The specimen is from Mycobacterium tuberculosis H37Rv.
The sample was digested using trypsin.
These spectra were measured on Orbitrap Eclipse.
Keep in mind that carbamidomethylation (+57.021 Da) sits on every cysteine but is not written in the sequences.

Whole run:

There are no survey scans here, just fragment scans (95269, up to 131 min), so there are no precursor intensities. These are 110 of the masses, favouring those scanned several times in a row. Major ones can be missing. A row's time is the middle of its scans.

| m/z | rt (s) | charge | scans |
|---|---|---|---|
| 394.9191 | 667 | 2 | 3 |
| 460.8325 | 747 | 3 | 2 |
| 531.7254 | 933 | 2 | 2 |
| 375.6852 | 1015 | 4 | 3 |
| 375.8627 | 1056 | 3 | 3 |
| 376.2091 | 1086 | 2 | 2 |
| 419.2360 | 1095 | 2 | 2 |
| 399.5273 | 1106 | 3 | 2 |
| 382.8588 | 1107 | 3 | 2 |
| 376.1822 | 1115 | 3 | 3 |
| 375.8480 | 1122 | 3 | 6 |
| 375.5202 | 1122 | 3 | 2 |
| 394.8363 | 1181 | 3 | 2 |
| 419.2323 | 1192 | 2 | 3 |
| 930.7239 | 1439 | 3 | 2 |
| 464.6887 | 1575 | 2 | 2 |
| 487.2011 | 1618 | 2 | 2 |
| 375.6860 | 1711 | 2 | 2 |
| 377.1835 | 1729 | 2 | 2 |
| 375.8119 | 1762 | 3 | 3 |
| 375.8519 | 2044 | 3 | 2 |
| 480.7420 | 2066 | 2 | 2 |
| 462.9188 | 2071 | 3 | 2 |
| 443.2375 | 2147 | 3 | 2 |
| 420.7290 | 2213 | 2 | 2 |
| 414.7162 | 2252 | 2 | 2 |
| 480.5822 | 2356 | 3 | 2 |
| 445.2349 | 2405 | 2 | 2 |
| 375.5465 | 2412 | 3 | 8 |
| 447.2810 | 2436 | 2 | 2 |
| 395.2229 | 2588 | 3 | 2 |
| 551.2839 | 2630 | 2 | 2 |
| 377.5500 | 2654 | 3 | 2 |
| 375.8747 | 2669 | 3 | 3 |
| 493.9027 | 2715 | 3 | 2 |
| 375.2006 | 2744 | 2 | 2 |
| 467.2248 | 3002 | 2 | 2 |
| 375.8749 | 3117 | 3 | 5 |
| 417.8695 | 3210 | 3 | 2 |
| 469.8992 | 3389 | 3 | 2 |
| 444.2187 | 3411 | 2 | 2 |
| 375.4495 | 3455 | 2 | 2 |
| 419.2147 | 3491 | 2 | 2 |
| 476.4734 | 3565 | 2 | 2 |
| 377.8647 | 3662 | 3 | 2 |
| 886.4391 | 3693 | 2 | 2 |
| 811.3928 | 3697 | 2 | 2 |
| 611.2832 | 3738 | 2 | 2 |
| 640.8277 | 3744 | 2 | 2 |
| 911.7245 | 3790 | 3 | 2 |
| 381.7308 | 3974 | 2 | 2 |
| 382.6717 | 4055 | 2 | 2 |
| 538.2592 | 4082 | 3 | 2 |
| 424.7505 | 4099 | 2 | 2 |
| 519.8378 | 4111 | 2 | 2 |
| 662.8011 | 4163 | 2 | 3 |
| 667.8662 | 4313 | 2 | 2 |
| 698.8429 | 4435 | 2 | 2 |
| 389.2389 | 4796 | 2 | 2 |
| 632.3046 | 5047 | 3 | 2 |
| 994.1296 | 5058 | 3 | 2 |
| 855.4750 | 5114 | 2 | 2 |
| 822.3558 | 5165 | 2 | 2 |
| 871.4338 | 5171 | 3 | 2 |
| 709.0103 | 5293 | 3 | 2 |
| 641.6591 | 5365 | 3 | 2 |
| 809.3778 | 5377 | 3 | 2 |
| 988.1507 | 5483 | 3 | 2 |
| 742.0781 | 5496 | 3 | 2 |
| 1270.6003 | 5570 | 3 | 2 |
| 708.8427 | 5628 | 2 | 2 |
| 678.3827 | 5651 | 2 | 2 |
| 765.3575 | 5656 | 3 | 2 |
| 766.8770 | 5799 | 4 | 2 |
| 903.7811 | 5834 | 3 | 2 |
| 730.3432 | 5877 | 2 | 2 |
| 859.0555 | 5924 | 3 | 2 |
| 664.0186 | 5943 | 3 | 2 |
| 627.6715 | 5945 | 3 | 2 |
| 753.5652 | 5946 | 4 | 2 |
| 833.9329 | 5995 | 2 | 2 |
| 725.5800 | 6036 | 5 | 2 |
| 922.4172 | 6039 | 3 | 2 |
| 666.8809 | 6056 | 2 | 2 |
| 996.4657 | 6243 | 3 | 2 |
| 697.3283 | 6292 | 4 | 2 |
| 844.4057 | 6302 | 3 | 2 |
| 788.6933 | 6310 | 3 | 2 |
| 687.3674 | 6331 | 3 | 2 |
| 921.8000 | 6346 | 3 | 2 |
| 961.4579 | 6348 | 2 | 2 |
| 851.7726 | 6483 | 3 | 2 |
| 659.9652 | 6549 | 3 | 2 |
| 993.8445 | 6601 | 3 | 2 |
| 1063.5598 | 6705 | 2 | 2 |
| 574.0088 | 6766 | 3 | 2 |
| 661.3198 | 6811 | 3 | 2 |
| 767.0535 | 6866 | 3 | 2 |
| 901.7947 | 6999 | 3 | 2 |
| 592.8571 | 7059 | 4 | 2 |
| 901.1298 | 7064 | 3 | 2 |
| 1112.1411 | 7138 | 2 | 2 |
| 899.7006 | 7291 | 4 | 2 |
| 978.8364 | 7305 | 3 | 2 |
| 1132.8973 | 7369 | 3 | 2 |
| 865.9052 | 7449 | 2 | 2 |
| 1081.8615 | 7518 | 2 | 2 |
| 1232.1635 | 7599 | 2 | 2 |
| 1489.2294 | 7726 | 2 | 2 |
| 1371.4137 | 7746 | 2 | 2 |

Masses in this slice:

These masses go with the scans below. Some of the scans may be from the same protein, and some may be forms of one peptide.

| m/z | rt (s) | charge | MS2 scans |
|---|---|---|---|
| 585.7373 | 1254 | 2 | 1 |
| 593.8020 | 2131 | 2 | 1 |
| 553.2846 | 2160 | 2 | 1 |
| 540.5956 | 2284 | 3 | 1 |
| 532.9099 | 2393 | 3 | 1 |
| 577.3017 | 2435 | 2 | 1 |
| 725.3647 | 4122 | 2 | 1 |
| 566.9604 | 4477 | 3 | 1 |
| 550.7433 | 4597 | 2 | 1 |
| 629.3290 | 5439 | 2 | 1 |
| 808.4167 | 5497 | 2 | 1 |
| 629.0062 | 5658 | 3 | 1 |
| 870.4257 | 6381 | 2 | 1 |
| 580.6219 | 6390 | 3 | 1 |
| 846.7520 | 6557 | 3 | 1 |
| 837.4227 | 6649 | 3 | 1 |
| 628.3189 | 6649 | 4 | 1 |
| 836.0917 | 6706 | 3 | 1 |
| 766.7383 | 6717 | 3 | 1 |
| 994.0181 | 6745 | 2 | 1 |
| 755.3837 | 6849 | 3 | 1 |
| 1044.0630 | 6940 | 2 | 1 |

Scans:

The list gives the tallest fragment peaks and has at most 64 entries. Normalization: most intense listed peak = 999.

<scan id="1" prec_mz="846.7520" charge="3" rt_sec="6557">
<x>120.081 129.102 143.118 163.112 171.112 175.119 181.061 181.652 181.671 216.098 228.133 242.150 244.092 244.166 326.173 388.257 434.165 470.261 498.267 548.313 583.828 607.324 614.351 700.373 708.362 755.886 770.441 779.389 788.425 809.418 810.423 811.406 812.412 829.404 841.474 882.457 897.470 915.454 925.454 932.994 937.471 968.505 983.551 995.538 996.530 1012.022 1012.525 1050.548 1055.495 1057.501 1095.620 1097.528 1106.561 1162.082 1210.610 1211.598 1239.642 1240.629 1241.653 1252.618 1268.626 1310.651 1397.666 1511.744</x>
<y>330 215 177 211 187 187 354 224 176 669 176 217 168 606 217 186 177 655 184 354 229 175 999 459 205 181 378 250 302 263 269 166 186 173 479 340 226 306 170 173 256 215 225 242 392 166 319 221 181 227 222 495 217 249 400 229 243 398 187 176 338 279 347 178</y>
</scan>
Peak labels: 244.166: y2, 470.261: y4, 607.324: y5, 708.362: y6, 809.418: y7, 937.471: y8, 1050.548: y9, 1268.626: y10, 1397.666: y11, 755.886: y12^2, 812.412: y13^2, 897.470: y15^2, 932.994: y16^2, 968.505: y17^2, 1012.022: y18^2, 1162.082: y21^2, 216.098: b2, 129.102: y1-H2O, 1252.618: b13-H2O, 242.150: int. AAV, 810.423: y7 M+1, 1012.525: y18^2 M+1
Proposed peptides: {"SQGNESAAVALLEW[Dioxidation]LQTTHPEPK": "probable, 90%"}
From: ESX-1 secretion system protein EccA1 (eccA1, P9WPH9)

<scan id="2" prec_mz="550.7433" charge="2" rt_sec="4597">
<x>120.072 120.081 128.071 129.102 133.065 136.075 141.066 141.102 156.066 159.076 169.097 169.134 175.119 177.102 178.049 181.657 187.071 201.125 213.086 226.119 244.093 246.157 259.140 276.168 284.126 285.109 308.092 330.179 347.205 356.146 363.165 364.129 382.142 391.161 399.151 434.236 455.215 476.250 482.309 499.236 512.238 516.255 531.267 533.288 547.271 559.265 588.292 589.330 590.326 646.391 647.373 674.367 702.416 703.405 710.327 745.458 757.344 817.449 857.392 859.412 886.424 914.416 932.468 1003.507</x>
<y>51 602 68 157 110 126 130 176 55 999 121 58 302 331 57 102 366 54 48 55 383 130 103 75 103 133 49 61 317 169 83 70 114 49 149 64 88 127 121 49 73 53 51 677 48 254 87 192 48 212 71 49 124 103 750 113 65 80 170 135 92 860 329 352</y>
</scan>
Peak labels: 175.119: y1, 857.392: y7, 914.416: y8, 187.071: b2, 244.093: b3, 159.076: a2
Proposed peptides: {"DAGEGIDMHR": "probable, 90%"}
From: Methyltransferase (ERS007657_02360, A0A0U0T4F5)

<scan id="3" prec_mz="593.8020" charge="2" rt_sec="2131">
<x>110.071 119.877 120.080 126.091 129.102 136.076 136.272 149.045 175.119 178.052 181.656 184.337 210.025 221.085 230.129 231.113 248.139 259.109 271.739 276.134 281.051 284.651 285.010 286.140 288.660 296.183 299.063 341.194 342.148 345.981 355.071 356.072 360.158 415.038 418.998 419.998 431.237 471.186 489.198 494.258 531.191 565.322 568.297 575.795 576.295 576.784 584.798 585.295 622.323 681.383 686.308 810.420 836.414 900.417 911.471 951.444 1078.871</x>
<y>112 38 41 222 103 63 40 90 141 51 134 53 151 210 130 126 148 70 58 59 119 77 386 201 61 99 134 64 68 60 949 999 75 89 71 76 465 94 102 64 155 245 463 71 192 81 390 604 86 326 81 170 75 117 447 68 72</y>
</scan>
Peak labels: 175.119: y1, 431.237: y4, 568.297: y5, 284.651: y5^2, 681.383: y6, 341.194: y6^2, 810.420: y7, 911.471: y8, 276.134: b2, 259.109: b2-NH3, 360.158: b3-NH3, 489.198: b4-NH3, 248.139: a2, 584.798: prec-H2O^2, 585.295: prec-NH3^2, 110.071: imm(H), 120.080: imm(F)
Proposed peptides: {"QFTELHGQAR": "confident, 99%"}
From: Possible transcriptional regulatory protein (Rv0348, O06299)

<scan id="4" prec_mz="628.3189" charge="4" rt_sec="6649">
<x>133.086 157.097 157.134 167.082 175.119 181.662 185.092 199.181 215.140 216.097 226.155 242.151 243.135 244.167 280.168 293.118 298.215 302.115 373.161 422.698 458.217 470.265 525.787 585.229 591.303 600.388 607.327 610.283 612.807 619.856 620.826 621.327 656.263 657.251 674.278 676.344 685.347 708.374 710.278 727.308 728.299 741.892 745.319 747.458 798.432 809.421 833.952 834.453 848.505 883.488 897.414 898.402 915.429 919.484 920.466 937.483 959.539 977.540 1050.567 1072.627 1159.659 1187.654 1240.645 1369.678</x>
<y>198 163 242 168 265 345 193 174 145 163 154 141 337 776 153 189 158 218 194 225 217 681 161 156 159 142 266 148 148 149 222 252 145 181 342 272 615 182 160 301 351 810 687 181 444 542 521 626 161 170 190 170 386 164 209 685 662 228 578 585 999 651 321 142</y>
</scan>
Against scan 1, this peptide measures about 27.99 Da lighter. The peaks in common include that scan's b2, y2, y4, y5, y6, y7, y8 and y9. Shifted by that mass, divided by the ion's charge: that scan's y10 to 1240.645, y11 to 1369.678, y12^2 to 741.892, y13^2 to 798.432, y15^2 to 883.488.
Peak labels: 244.167: y2, 470.265: y4, 607.327: y5, 708.374: y6, 809.421: y7, 937.483: y8, 1050.567: y9, 525.787: y9^2, 1240.645: y10, 620.826: y10^2, 1369.678: y11, 685.347: y11^2, 741.892: y12^2, 798.432: y13^2, 833.952: y14^2, 883.488: y15^2, 216.097: b2, 674.278: b7, 745.319: b8, 915.429: b10, 920.466: y8-NH3, 676.344: y11-H2O^2, 585.229: b6-H2O, 656.263: b7-H2O, 657.251: b7-NH3, 727.308: b8-H2O, 728.299: b8-NH3, 897.414: b10-H2O, 898.402: b10-NH3, 215.140: int. LE-CO, 242.151: int. LQ, 243.135: int. LE, 298.215: int. ALL, 621.327: y10^2 M+1, 834.453: y14^2 M+1
Proposed peptides: {"SQGNESAAVALLEW[Trp->Kynurenin]LQTTHPEPK": "probable, 90%"}
From: ESX-1 secretion system protein EccA1 (eccA1, P9WPH9)

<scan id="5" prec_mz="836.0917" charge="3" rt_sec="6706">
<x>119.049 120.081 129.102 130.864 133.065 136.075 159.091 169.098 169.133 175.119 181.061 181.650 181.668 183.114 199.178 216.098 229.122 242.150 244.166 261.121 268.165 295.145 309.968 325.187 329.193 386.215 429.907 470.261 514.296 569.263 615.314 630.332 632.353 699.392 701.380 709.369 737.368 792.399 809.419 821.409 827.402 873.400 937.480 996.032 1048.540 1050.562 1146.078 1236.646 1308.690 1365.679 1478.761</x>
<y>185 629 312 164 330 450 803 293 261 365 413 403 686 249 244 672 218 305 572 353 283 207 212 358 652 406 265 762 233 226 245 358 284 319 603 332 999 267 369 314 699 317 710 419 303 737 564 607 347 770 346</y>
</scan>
Relative to scan 4, this peptide measures about 3.99 Da lighter. Shared peaks include scan 4's b2, y2, y4, y7, y8 and y9. Moved by the same mass: that scan's y10 to 1236.646, y11 to 1365.679.
Peak labels: 244.166: y2, 470.261: y4, 809.419: y7, 937.480: y8, 1050.562: y9, 1236.646: y10, 1365.679: y11, 1478.761: y12, 996.032: y18^2, 1146.078: y21^2, 216.098: b2, 129.102: y1-H2O, 792.399: y7-NH3, 242.150: int. AAV, 159.091: imm(W)
Proposed peptides: {"SQGNESAAVALLEWLQTTHPEPK": "probable, 90%"}
From: ESX-1 secretion system protein EccA1 (eccA1, P9WPH9)

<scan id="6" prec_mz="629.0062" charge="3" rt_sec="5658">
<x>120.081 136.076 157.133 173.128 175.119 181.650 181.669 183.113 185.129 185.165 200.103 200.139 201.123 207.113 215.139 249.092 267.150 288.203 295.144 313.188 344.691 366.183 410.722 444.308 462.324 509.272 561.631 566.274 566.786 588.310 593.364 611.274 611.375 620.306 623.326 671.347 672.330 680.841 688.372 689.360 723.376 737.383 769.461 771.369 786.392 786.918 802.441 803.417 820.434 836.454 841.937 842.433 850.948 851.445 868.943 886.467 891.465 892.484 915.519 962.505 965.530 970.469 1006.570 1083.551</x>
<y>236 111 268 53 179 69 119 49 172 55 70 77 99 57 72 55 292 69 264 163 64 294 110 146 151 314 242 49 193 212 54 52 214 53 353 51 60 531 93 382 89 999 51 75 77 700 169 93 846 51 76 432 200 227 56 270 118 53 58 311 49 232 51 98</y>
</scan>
Peak labels: 175.119: y1, 288.203: y2, 444.308: y3, 688.372: y5, 344.691: y5^2, 509.272: y8^2, 566.786: y9^2, 623.326: y10^2, 680.841: y11^2, 737.383: y12^2, 786.918: y13^2, 850.948: y14^2, 886.467: y15^2, 185.129: b2, 313.188: b3, 671.347: y5-NH3, 672.330: y11-NH3^2, 841.937: y14-H2O^2, 842.433: y14-NH3^2, 851.445: b8-NH3, 157.133: a2, 200.103: int. AQ, 215.139: int. TL
Proposed peptides: {"LAQVLDIDTLDEDRLR": "confident, 99%"}
From: ESX-1 secretion system protein EccA1 (eccA1, P9WPH9)
Likely interfering peptide: YLHELDAQLLTGQIDR (3+), giving 588.310: y5, 689.360: y6, 771.369: b6, 802.441: y7, 970.469: b8, 1083.551: b9

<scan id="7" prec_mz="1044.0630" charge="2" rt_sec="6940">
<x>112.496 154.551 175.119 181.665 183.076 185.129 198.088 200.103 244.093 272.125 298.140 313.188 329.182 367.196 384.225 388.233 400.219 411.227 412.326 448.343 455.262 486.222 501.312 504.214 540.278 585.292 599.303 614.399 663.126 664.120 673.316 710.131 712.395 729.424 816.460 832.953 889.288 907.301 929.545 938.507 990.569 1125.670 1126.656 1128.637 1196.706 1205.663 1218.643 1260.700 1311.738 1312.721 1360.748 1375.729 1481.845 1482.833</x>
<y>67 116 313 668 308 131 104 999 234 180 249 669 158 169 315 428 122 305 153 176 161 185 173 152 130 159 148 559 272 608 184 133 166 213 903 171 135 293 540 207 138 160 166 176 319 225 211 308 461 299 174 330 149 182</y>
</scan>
Peak labels: 175.119: y1, 388.233: y3, 501.312: y4, 614.399: y5, 729.424: y6, 816.460: y7, 929.545: y8, 1260.700: y11, 1375.729: y12, 200.103: b2, 313.188: b3, 384.225: b4, 455.262: b5, 712.395: b8, 1125.670: y10-CH4SO, 1196.706: y11-CH4SO, 183.076: b2-NH3, 367.196: b4-NH3, 185.129: int. IA, 329.182: int. ASGL
Proposed peptides: {"AQIAASGLDAM[Oxidation]LISDLINVR": "confident, 99%"}
From: Probable cytoplasmic peptidase PepQ (pepQ, I6YDN6)

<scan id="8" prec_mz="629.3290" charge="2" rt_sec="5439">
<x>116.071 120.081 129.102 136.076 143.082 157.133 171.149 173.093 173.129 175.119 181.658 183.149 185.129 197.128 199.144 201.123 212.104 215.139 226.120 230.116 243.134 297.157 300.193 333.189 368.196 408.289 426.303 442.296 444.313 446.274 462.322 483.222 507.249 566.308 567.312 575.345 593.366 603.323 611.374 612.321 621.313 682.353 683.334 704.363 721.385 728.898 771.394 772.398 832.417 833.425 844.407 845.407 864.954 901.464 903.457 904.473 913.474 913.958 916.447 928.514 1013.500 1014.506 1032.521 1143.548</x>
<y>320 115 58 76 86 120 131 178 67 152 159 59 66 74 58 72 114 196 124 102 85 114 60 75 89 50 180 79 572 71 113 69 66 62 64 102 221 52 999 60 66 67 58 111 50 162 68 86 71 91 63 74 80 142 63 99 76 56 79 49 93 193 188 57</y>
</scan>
Peak labels: 116.071: y1, 173.093: y2, 230.116: y3, 199.144: b2, 300.193: b3, 212.104: y3-H2O, 171.149: a2, 120.081: imm(F)
Proposed peptides: {"VVTVDPAQAFGGP": "likely, 65%"}
From: Uncharacterized ABC transporter permease Rv0072 (Rv0072, P9WG17), if the peptide is right

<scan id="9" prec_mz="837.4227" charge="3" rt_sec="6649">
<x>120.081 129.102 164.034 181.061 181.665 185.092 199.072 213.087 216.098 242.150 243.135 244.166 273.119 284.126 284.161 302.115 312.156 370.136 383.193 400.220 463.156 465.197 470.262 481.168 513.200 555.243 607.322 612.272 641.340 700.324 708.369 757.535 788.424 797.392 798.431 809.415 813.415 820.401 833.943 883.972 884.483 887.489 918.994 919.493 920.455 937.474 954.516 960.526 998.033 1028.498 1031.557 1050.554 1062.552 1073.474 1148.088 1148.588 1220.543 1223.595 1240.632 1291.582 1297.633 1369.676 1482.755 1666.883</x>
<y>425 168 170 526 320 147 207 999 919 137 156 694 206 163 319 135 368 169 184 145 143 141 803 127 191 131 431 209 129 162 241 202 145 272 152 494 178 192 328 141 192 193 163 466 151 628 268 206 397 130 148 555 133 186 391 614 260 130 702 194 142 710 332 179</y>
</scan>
The same neutral mass as scan 4, at another charge and at about the same time. Shared peaks include scan 4's y6, y7, y8, y9, y10, y11, y13^2 and y14^2.
Peak labels: 244.166: y2, 470.262: y4, 607.322: y5, 708.369: y6, 809.415: y7, 937.474: y8, 1050.554: y9, 1240.632: y10, 1369.676: y11, 1482.755: y12, 798.431: y13^2, 1666.883: y14, 833.943: y14^2, 918.994: y16^2, 954.516: y17^2, 998.033: y18^2, 1062.552: y19^2, 1148.088: y21^2, 216.098: b2, 273.119: b3, 1028.498: b11, 129.102: y1-H2O, 920.455: y8-NH3, 1223.595: y10-NH3, 199.072: b2-NH3, 370.136: b4-NH3, 242.150: int. LQ, 243.135: int. LE, 1148.588: y21^2 M+1
Proposed peptides: {"SQGNESAAVALLEW[Trp->Kynurenin]LQTTHPEPK": "probable, 90%"}
From: ESX-1 secretion system protein EccA1 (eccA1, P9WPH9)

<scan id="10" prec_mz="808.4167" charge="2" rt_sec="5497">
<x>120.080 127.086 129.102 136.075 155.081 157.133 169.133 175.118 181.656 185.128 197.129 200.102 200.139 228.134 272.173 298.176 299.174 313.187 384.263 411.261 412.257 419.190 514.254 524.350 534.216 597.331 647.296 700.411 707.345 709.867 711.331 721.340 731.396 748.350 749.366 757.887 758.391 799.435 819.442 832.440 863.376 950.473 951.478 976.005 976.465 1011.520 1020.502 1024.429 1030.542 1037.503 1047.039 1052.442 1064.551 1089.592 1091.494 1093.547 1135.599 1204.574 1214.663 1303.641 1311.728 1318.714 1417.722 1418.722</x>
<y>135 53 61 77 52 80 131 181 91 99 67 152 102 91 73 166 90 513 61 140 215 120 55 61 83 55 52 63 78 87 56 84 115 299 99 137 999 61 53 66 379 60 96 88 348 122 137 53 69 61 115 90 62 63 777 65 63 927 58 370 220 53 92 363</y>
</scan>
Relative to scan 6, the neutral mass is about 269.18 Da lighter. Shared peaks include scan 6's b2, b3 and y1. Moved by the same mass: that scan's y5 to 419.190 (y3 here).
Peak labels: 175.118: y1, 419.190: y3, 534.216: y4, 647.296: y5, 748.350: y6, 863.376: y7, 976.465: y8, 1091.494: y9, 1204.574: y10, 1303.641: y11, 185.128: b2, 313.187: b3, 412.257: b4, 707.345: y12-H2O^2, 157.133: a2, 384.263: a4, 200.102: int. AQ, 200.139: int. QV-CO, 228.134: int. QV, 299.174: int. AQV
Proposed peptides: {"LAQVLDIDTLDEDR": "confident, 99%"}
From: ESX-1 secretion system protein EccA1 (eccA1, P9WPH9)
Likely interfering peptide: SPILLAGMTPTTVDAK (2+), giving 298.176: b3, 411.261: b4, 524.350: b5, 731.396: y7, 832.440: y8, 1020.502: y10

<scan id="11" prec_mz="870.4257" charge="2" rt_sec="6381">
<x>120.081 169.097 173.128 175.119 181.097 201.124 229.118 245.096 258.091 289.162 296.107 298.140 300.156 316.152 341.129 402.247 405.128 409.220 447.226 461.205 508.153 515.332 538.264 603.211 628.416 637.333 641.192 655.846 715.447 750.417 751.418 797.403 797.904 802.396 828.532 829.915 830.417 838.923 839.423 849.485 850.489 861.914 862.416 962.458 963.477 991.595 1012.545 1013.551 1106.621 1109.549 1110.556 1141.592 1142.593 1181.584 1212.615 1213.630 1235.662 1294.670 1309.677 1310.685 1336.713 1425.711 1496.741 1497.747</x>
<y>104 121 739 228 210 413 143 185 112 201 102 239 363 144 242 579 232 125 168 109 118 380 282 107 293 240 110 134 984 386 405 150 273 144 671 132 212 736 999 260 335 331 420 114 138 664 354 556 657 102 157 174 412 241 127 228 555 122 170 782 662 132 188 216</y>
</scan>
Peak labels: 175.119: y1, 409.220: y3, 538.264: y4, 637.333: y5, 750.417: y6, 849.485: y7, 1012.545: y8, 1141.592: y9, 1212.615: y10, 1309.677: y11, 201.124: b2, 316.152: b3, 298.140: b3-H2O, 173.128: a2, 861.914: prec-NH3^2, 461.205: int. PAEY, 120.081: imm(F), 862.416: prec-NH3^2 M+1
Proposed peptides: {"SLDDPAEYVLVESFR": "confident, 99%"}
From: Conserved protein (Rv1117, O06569)
Likely interfering peptide: M[Oxidation]PCTEDYLSLILNR (2+), giving 245.096: b2, 289.162: y2, 402.247: y3, 405.128: b3, 515.332: y4, 628.416: y5, 715.447: y6, 828.532: y7, 991.595: y8, 1106.621: y9, 1235.662: y10, 1336.713: y11, 1496.741: y12

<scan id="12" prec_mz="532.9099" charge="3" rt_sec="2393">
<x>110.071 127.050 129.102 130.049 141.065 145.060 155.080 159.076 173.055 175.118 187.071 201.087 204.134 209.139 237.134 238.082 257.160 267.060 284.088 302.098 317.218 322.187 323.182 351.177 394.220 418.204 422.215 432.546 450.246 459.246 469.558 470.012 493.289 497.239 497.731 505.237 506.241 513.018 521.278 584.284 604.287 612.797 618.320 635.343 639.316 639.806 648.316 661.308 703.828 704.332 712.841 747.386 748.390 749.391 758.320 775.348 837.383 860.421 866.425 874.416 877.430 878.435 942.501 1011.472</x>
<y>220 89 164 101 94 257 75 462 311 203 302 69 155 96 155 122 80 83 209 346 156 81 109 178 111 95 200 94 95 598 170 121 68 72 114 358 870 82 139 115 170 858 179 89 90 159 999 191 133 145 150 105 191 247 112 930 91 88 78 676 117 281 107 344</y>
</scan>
Peak labels: 175.118: y1, 322.187: y2, 459.246: y3, 661.308: y5, 775.348: y6, 874.416: y7, 1011.472: y8, 506.241: y8^2, 584.284: y10^2, 612.797: y11^2, 648.316: y12^2, 432.546: y12^3, 712.841: y13^2, 173.055: b2, 302.098: b3, 758.320: y6-NH3, 497.239: y8-H2O^2, 497.731: y8-NH3^2, 604.287: y11-NH3^2, 639.316: y12-H2O^2, 639.806: y12-NH3^2, 703.828: y13-H2O^2, 284.088: b3-H2O, 145.060: a2, 159.076: int. GE-CO, 187.071: int. GE, 201.087: int. EA, 209.139: int. VH-CO, 237.134: int. VH, 351.177: int. HVN, 450.246: int. VHVN, 110.071: imm(H), 704.332: y13-H2O^2 M+1
Proposed peptides: {"DGEAGGVHVNSDHFR": "confident, 99%"}
From: Conserved protein (Rv1117, O06569)

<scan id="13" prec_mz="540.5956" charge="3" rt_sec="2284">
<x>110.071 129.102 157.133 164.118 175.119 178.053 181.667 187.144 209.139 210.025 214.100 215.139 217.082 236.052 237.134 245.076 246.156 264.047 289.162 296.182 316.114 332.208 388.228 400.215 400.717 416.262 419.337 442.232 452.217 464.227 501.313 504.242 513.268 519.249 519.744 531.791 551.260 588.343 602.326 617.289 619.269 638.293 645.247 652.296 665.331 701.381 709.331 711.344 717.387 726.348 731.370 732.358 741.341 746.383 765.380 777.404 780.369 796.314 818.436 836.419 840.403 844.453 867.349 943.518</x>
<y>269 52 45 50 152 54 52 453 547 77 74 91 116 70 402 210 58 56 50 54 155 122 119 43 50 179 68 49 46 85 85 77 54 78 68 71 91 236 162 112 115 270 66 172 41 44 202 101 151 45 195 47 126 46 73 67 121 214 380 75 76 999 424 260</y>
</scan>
Peak labels: 175.119: y1, 464.227: y4, 551.260: y5, 638.293: y6, 709.331: y7, 780.369: y8, 400.215: b4, 741.341: b7, 840.403: b8
Proposed peptides: {"SPSKPDEVAASSTMGR": "probable, 90%"}
From: Uncharacterized ABC transporter permease Rv0072 (Rv0072, P9WG17)

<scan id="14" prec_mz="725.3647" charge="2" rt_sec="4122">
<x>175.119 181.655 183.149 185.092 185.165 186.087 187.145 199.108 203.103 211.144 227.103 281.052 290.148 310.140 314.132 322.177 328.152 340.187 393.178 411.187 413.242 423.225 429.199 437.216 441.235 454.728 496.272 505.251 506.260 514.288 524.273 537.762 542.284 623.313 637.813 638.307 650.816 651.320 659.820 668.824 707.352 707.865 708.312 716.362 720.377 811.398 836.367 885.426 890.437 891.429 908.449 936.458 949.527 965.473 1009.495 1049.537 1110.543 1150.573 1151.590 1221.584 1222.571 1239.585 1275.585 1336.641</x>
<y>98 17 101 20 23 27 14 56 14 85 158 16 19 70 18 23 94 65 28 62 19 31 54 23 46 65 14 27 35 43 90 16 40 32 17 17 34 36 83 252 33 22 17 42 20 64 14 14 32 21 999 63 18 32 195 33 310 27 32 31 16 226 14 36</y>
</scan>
Peak labels: 175.119: y1, 290.148: y2, 437.216: y3, 623.313: y5, 811.398: y7, 908.449: y8, 454.728: y8^2, 1009.495: y9, 505.251: y9^2, 1110.543: y10, 1239.585: y11, 1336.641: y12, 668.824: y12^2, 211.144: b2, 340.187: b3, 441.235: b4, 542.284: b5, 890.437: y8-H2O, 891.429: y8-NH3, 1221.584: y11-H2O, 1222.571: y11-NH3, 659.820: y12-H2O^2, 322.177: b3-H2O, 423.225: b4-H2O, 524.273: b5-H2O, 183.149: a2, 413.242: a4, 514.288: a5, 716.362: prec-H2O^2, 185.092: int. PS, 199.108: int. TP, 203.103: int. TT, 227.103: int. PE, 310.140: int. PET-H2O, 328.152: int. PET, 429.199: int. PETT
Proposed peptides: {"LPETTPSTSVFDR": "confident, 99%"}
From: Possible transcriptional regulatory protein (Rv0348, O06299)

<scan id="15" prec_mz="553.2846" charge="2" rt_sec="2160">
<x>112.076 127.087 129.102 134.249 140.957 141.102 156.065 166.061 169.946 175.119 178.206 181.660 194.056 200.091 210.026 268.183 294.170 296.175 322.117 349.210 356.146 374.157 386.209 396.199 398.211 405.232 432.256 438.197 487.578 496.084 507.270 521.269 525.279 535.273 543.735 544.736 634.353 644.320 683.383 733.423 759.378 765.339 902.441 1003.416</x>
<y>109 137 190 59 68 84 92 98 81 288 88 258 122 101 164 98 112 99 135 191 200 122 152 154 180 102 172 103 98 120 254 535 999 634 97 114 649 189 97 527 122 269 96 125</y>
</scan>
Peak labels: none made
Proposed peptides: no reliable match

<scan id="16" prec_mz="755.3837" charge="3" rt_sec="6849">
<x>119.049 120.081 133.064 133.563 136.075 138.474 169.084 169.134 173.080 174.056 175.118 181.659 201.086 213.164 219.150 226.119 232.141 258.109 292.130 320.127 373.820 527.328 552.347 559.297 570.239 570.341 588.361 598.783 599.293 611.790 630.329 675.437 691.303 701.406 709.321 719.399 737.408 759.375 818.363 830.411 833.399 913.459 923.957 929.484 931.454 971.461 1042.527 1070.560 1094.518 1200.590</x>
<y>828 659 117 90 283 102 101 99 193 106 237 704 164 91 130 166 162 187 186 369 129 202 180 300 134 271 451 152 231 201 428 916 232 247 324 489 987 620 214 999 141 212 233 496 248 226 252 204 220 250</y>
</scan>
Peak labels: 175.118: y1, 232.141: y2, 559.297: y5, 630.329: y6, 759.375: y7, 830.411: y8, 929.484: y9, 258.109: b3, 818.363: b7, 931.454: b8, 1094.518: b9, 136.075: imm(Y)
Proposed peptides: {"AADW[Trp->Kynurenin]QLEIYQLVAEAQQAGR": "probable, 85%"}
From: Probable cytoplasmic peptidase PepQ (pepQ, I6YDN6)

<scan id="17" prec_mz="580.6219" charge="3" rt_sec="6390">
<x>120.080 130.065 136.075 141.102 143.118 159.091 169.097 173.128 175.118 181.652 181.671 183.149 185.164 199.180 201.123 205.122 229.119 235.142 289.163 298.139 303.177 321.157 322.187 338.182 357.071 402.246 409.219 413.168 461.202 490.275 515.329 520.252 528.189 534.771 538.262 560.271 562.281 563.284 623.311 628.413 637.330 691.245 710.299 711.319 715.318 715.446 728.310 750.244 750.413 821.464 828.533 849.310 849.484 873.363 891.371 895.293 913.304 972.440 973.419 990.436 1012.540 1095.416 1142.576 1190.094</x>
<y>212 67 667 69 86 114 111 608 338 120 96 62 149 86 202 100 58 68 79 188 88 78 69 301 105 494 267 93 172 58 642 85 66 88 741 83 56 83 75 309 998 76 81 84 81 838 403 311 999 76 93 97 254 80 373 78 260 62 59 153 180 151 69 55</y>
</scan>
The same neutral mass as scan 11, in a different charge state and at about the same time. Shared peaks include that scan's b2, y1, y3, y4, y5, y6, y7 and y8.
Peak labels: 175.118: y1, 322.187: y2, 409.219: y3, 538.262: y4, 637.330: y5, 750.413: y6, 849.484: y7, 1012.540: y8, 201.123: b2, 728.310: b7, 891.371: b8, 990.436: b9, 520.252: y4-H2O, 298.139: b3-H2O, 413.168: b4-H2O, 710.299: b7-H2O, 873.363: b8-H2O, 173.128: a2, 141.102: int. PA-CO, 169.097: int. PA, 229.119: int. LD, 461.202: int. PAEY, 560.271: int. PAEYV, 120.080: imm(F), 136.075: imm(Y)
Proposed peptides: {"SLDDPAEYVLVESFR": "confident, 99%"}
From: Conserved protein (Rv1117, O06569)
Likely interfering peptide: M[Oxidation]PCTEDYLSLILNR (3+), giving 289.163: y2, 402.246: y3, 515.329: y4, 628.413: y5, 715.446: y6, 750.244: b6, 828.533: y7, 913.304: b7

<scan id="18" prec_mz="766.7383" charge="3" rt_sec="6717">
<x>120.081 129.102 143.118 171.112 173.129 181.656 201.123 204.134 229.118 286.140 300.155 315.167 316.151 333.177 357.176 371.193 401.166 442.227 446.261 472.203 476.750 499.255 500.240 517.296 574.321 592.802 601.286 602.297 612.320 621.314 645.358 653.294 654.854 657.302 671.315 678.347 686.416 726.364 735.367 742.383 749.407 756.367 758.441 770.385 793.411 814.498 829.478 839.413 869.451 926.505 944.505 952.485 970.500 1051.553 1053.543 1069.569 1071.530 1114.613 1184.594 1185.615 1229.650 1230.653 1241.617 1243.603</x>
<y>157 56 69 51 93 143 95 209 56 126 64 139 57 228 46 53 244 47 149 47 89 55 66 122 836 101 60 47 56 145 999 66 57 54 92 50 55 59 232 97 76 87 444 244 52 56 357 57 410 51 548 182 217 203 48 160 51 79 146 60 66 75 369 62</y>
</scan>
Peak labels: 204.134: y2, 333.177: y3, 446.261: y4, 517.296: y5, 574.321: y6, 645.358: y7, 758.441: y8, 829.478: y9, 944.505: y10, 1114.613: y12, 171.112: b2, 671.315: b6, 770.385: b7, 869.451: b8, 970.500: b9, 1069.569: b10, 1184.594: b11, 592.802: b11^2, 1241.617: b12, 621.314: b12^2, 735.367: b14^2, 129.102: y1-H2O, 315.167: y3-H2O, 316.151: y3-NH3, 952.485: b9-H2O, 476.750: b9-H2O^2, 1051.553: b10-H2O, 726.364: b14-H2O^2, 143.118: a2, 173.129: int. VT-CO, 201.123: int. VT, 229.118: int. LD, 286.140: int. DGL, 300.155: int. LDA, 357.176: int. GLDA, 371.193: int. DALA, 401.166: int. DGLD, 120.081: imm(F)
Proposed peptides: {"LGFESHVVTVDGLDALAGALEGK": "confident, 99%"}
From: Probable cytoplasmic peptidase PepQ (pepQ, I6YDN6)

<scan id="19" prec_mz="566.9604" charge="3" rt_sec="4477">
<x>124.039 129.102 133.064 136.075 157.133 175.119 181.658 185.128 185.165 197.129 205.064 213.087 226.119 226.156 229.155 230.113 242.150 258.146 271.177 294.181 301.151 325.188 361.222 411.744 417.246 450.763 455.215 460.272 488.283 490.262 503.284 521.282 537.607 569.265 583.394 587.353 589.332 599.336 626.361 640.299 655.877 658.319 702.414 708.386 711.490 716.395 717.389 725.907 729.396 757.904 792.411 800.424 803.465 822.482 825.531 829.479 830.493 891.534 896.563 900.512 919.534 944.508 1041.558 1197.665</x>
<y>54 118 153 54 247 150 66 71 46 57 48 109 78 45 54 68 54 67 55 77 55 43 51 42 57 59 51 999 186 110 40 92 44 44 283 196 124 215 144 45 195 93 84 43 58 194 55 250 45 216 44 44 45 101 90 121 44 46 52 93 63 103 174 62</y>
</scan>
Peak labels: 175.119: y1, 417.246: y3, 488.283: y4, 587.353: y5, 294.181: y5^2, 716.395: y6, 829.479: y7, 944.508: y8, 1041.558: y9, 521.282: y9^2, 230.113: b2, 301.151: b3, 658.319: b7, 213.087: b2-NH3, 569.265: b6-H2O, 640.299: b7-H2O, 455.215: int. PDLE
Proposed peptides: {"TQAASQAPDLEVAIER": "confident, 99%"}
From: Probable cytoplasmic peptidase PepQ (pepQ, I6YDN6)
Likely interfering peptide: ALGM[Oxidation]LGDEANKPLVVR (3+), giving 185.128: b2, 242.150: b3, 583.394: y5, 711.490: y6, 825.531: y7, 896.563: y8, 1197.665: y11

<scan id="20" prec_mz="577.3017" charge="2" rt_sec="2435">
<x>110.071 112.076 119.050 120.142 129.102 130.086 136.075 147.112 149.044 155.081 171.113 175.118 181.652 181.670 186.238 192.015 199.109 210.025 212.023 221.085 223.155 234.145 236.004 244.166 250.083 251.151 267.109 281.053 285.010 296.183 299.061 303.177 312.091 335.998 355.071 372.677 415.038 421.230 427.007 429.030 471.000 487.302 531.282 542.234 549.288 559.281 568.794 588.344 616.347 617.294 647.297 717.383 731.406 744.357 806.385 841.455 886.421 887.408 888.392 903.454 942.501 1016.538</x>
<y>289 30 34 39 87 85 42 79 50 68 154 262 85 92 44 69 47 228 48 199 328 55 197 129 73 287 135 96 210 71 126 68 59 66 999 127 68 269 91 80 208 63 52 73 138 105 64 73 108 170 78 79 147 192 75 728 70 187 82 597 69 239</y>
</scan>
Peak labels: 175.118: y1, 303.177: y3, 531.282: y5, 731.406: y7, 903.454: y9, 1016.538: y10, 251.151: b2, 886.421: y9-NH3, 223.155: a2, 568.794: prec-NH3^2, 110.071: imm(H)
Proposed peptides: {"HLGDTVEVGAR": "confident, 99%"}
From: Uncharacterized ABC transporter permease Rv0072 (Rv0072, P9WG17)

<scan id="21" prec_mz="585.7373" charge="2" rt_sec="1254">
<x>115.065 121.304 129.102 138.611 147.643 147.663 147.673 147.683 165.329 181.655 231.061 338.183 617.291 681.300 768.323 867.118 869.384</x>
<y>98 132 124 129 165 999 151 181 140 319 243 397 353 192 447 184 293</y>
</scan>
Peak labels: 338.183: y2, 681.300: y6, 768.323: y7, 869.384: y8, 231.061: b2
Proposed peptides: {"DDATSGNGDYR": "confident, 99%"}
From: Possible transcriptional regulatory protein (Rv0348, O06299)

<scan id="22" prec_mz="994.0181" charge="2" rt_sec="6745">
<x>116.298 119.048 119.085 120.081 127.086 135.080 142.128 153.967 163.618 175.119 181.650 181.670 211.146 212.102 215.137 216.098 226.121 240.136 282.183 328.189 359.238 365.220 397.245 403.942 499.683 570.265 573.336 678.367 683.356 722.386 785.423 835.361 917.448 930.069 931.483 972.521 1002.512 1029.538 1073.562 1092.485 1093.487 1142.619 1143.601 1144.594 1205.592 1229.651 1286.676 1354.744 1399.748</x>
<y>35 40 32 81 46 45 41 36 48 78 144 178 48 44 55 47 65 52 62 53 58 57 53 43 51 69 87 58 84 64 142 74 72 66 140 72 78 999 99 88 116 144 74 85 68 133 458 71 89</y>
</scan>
Peak labels: 175.119: y1, 359.238: y3, 573.336: y5, 785.423: y7, 1029.538: y9, 1142.619: y10, 1229.651: y11, 1286.676: y12, 1399.748: y13, 216.098: b3, 570.265: b7-H2O, 683.356: b8-H2O, 211.146: int. IP, 328.189: int. VDL, 120.081: imm(F)
Proposed peptides: {"SGAAGPFLGSIPFPDVDLAR": "confident, 99%"}
From: Uncharacterized ABC transporter permease Rv0072 (Rv0072, P9WG17)

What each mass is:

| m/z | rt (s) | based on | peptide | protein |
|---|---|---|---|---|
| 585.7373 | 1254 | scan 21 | DDATSGNGDYR | Possible transcriptional regulatory protein (O06299) |
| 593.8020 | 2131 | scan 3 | QFTELHGQAR | Possible transcriptional regulatory protein (O06299) |
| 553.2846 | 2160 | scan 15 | unknown | - |
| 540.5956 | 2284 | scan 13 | SPSKPDEVAASSTMGR | Rv0072 |
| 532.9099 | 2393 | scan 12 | DGEAGGVHVNSDHFR | Conserved protein (O06569) |
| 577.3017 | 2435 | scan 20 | HLGDTVEVGAR | Rv0072 |
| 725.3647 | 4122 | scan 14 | LPETTPSTSVFDR | Possible transcriptional regulatory protein (O06299) |
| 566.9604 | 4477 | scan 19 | TQAASQAPDLEVAIER | pepQ |
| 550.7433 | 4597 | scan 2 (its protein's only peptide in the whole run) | DAGEGIDMHR | Methyltransferase (A0A0U0T4F5) (rests on one peptide) |
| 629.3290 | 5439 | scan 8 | VVTVDPAQAFGGP (uncertain) | Rv0072, if the peptide is right |
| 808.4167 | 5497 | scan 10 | LAQVLDIDTLDEDR | eccA1 |
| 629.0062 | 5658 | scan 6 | LAQVLDIDTLDEDRLR | eccA1 |
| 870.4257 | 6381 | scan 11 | SLDDPAEYVLVESFR | Conserved protein (O06569) |
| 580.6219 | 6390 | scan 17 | SLDDPAEYVLVESFR | Conserved protein (O06569) |
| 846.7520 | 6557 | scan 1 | SQGNESAAVALLEW[Dioxidation]LQTTHPEPK | eccA1 |
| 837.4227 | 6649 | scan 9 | SQGNESAAVALLEW[Trp->Kynurenin]LQTTHPEPK | eccA1 |
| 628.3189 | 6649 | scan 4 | SQGNESAAVALLEW[Trp->Kynurenin]LQTTHPEPK | eccA1 |
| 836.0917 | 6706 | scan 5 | SQGNESAAVALLEWLQTTHPEPK | eccA1 |
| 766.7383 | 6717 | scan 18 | LGFESHVVTVDGLDALAGALEGK | pepQ |
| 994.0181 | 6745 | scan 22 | SGAAGPFLGSIPFPDVDLAR | Rv0072 |
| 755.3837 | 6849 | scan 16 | AADW[Trp->Kynurenin]QLEIYQLVAEAQQAGR | pepQ |
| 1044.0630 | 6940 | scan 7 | AQIAASGLDAM[Oxidation]LISDLINVR | pepQ |

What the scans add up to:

- Scans 1, 4, 5, 6, 9 and 10: 3 peptides of ESX-1 secretion system protein EccA1 (eccA1, P9WPH9). These scans cover residues 218-240 and 536-551 of its 573 residues.
- Scans 3, 14 and 21: 3 peptides of Possible transcriptional regulatory protein (Rv0348, O06299). These scans cover residues 12-22, 26-38 and 45-54 of its 217 residues.
- Scans 7, 16, 18 and 19: 4 peptides of Probable cytoplasmic peptidase PepQ (pepQ, I6YDN6). These scans cover residues 12-31, 62-77, 95-117 and 242-261 of its 372 residues.
- Scans 11, 12 and 17: 2 peptides of Conserved protein (Rv1117, O06569). These scans cover residues 43-72 of its 107 residues.
- Scans 13, 20 and 22: 3 peptides of Uncharacterized ABC transporter permease Rv0072 (Rv0072, P9WG17). These scans cover residues 60-79 and 128-154 of its 349 residues. Scan 8 may belong here too.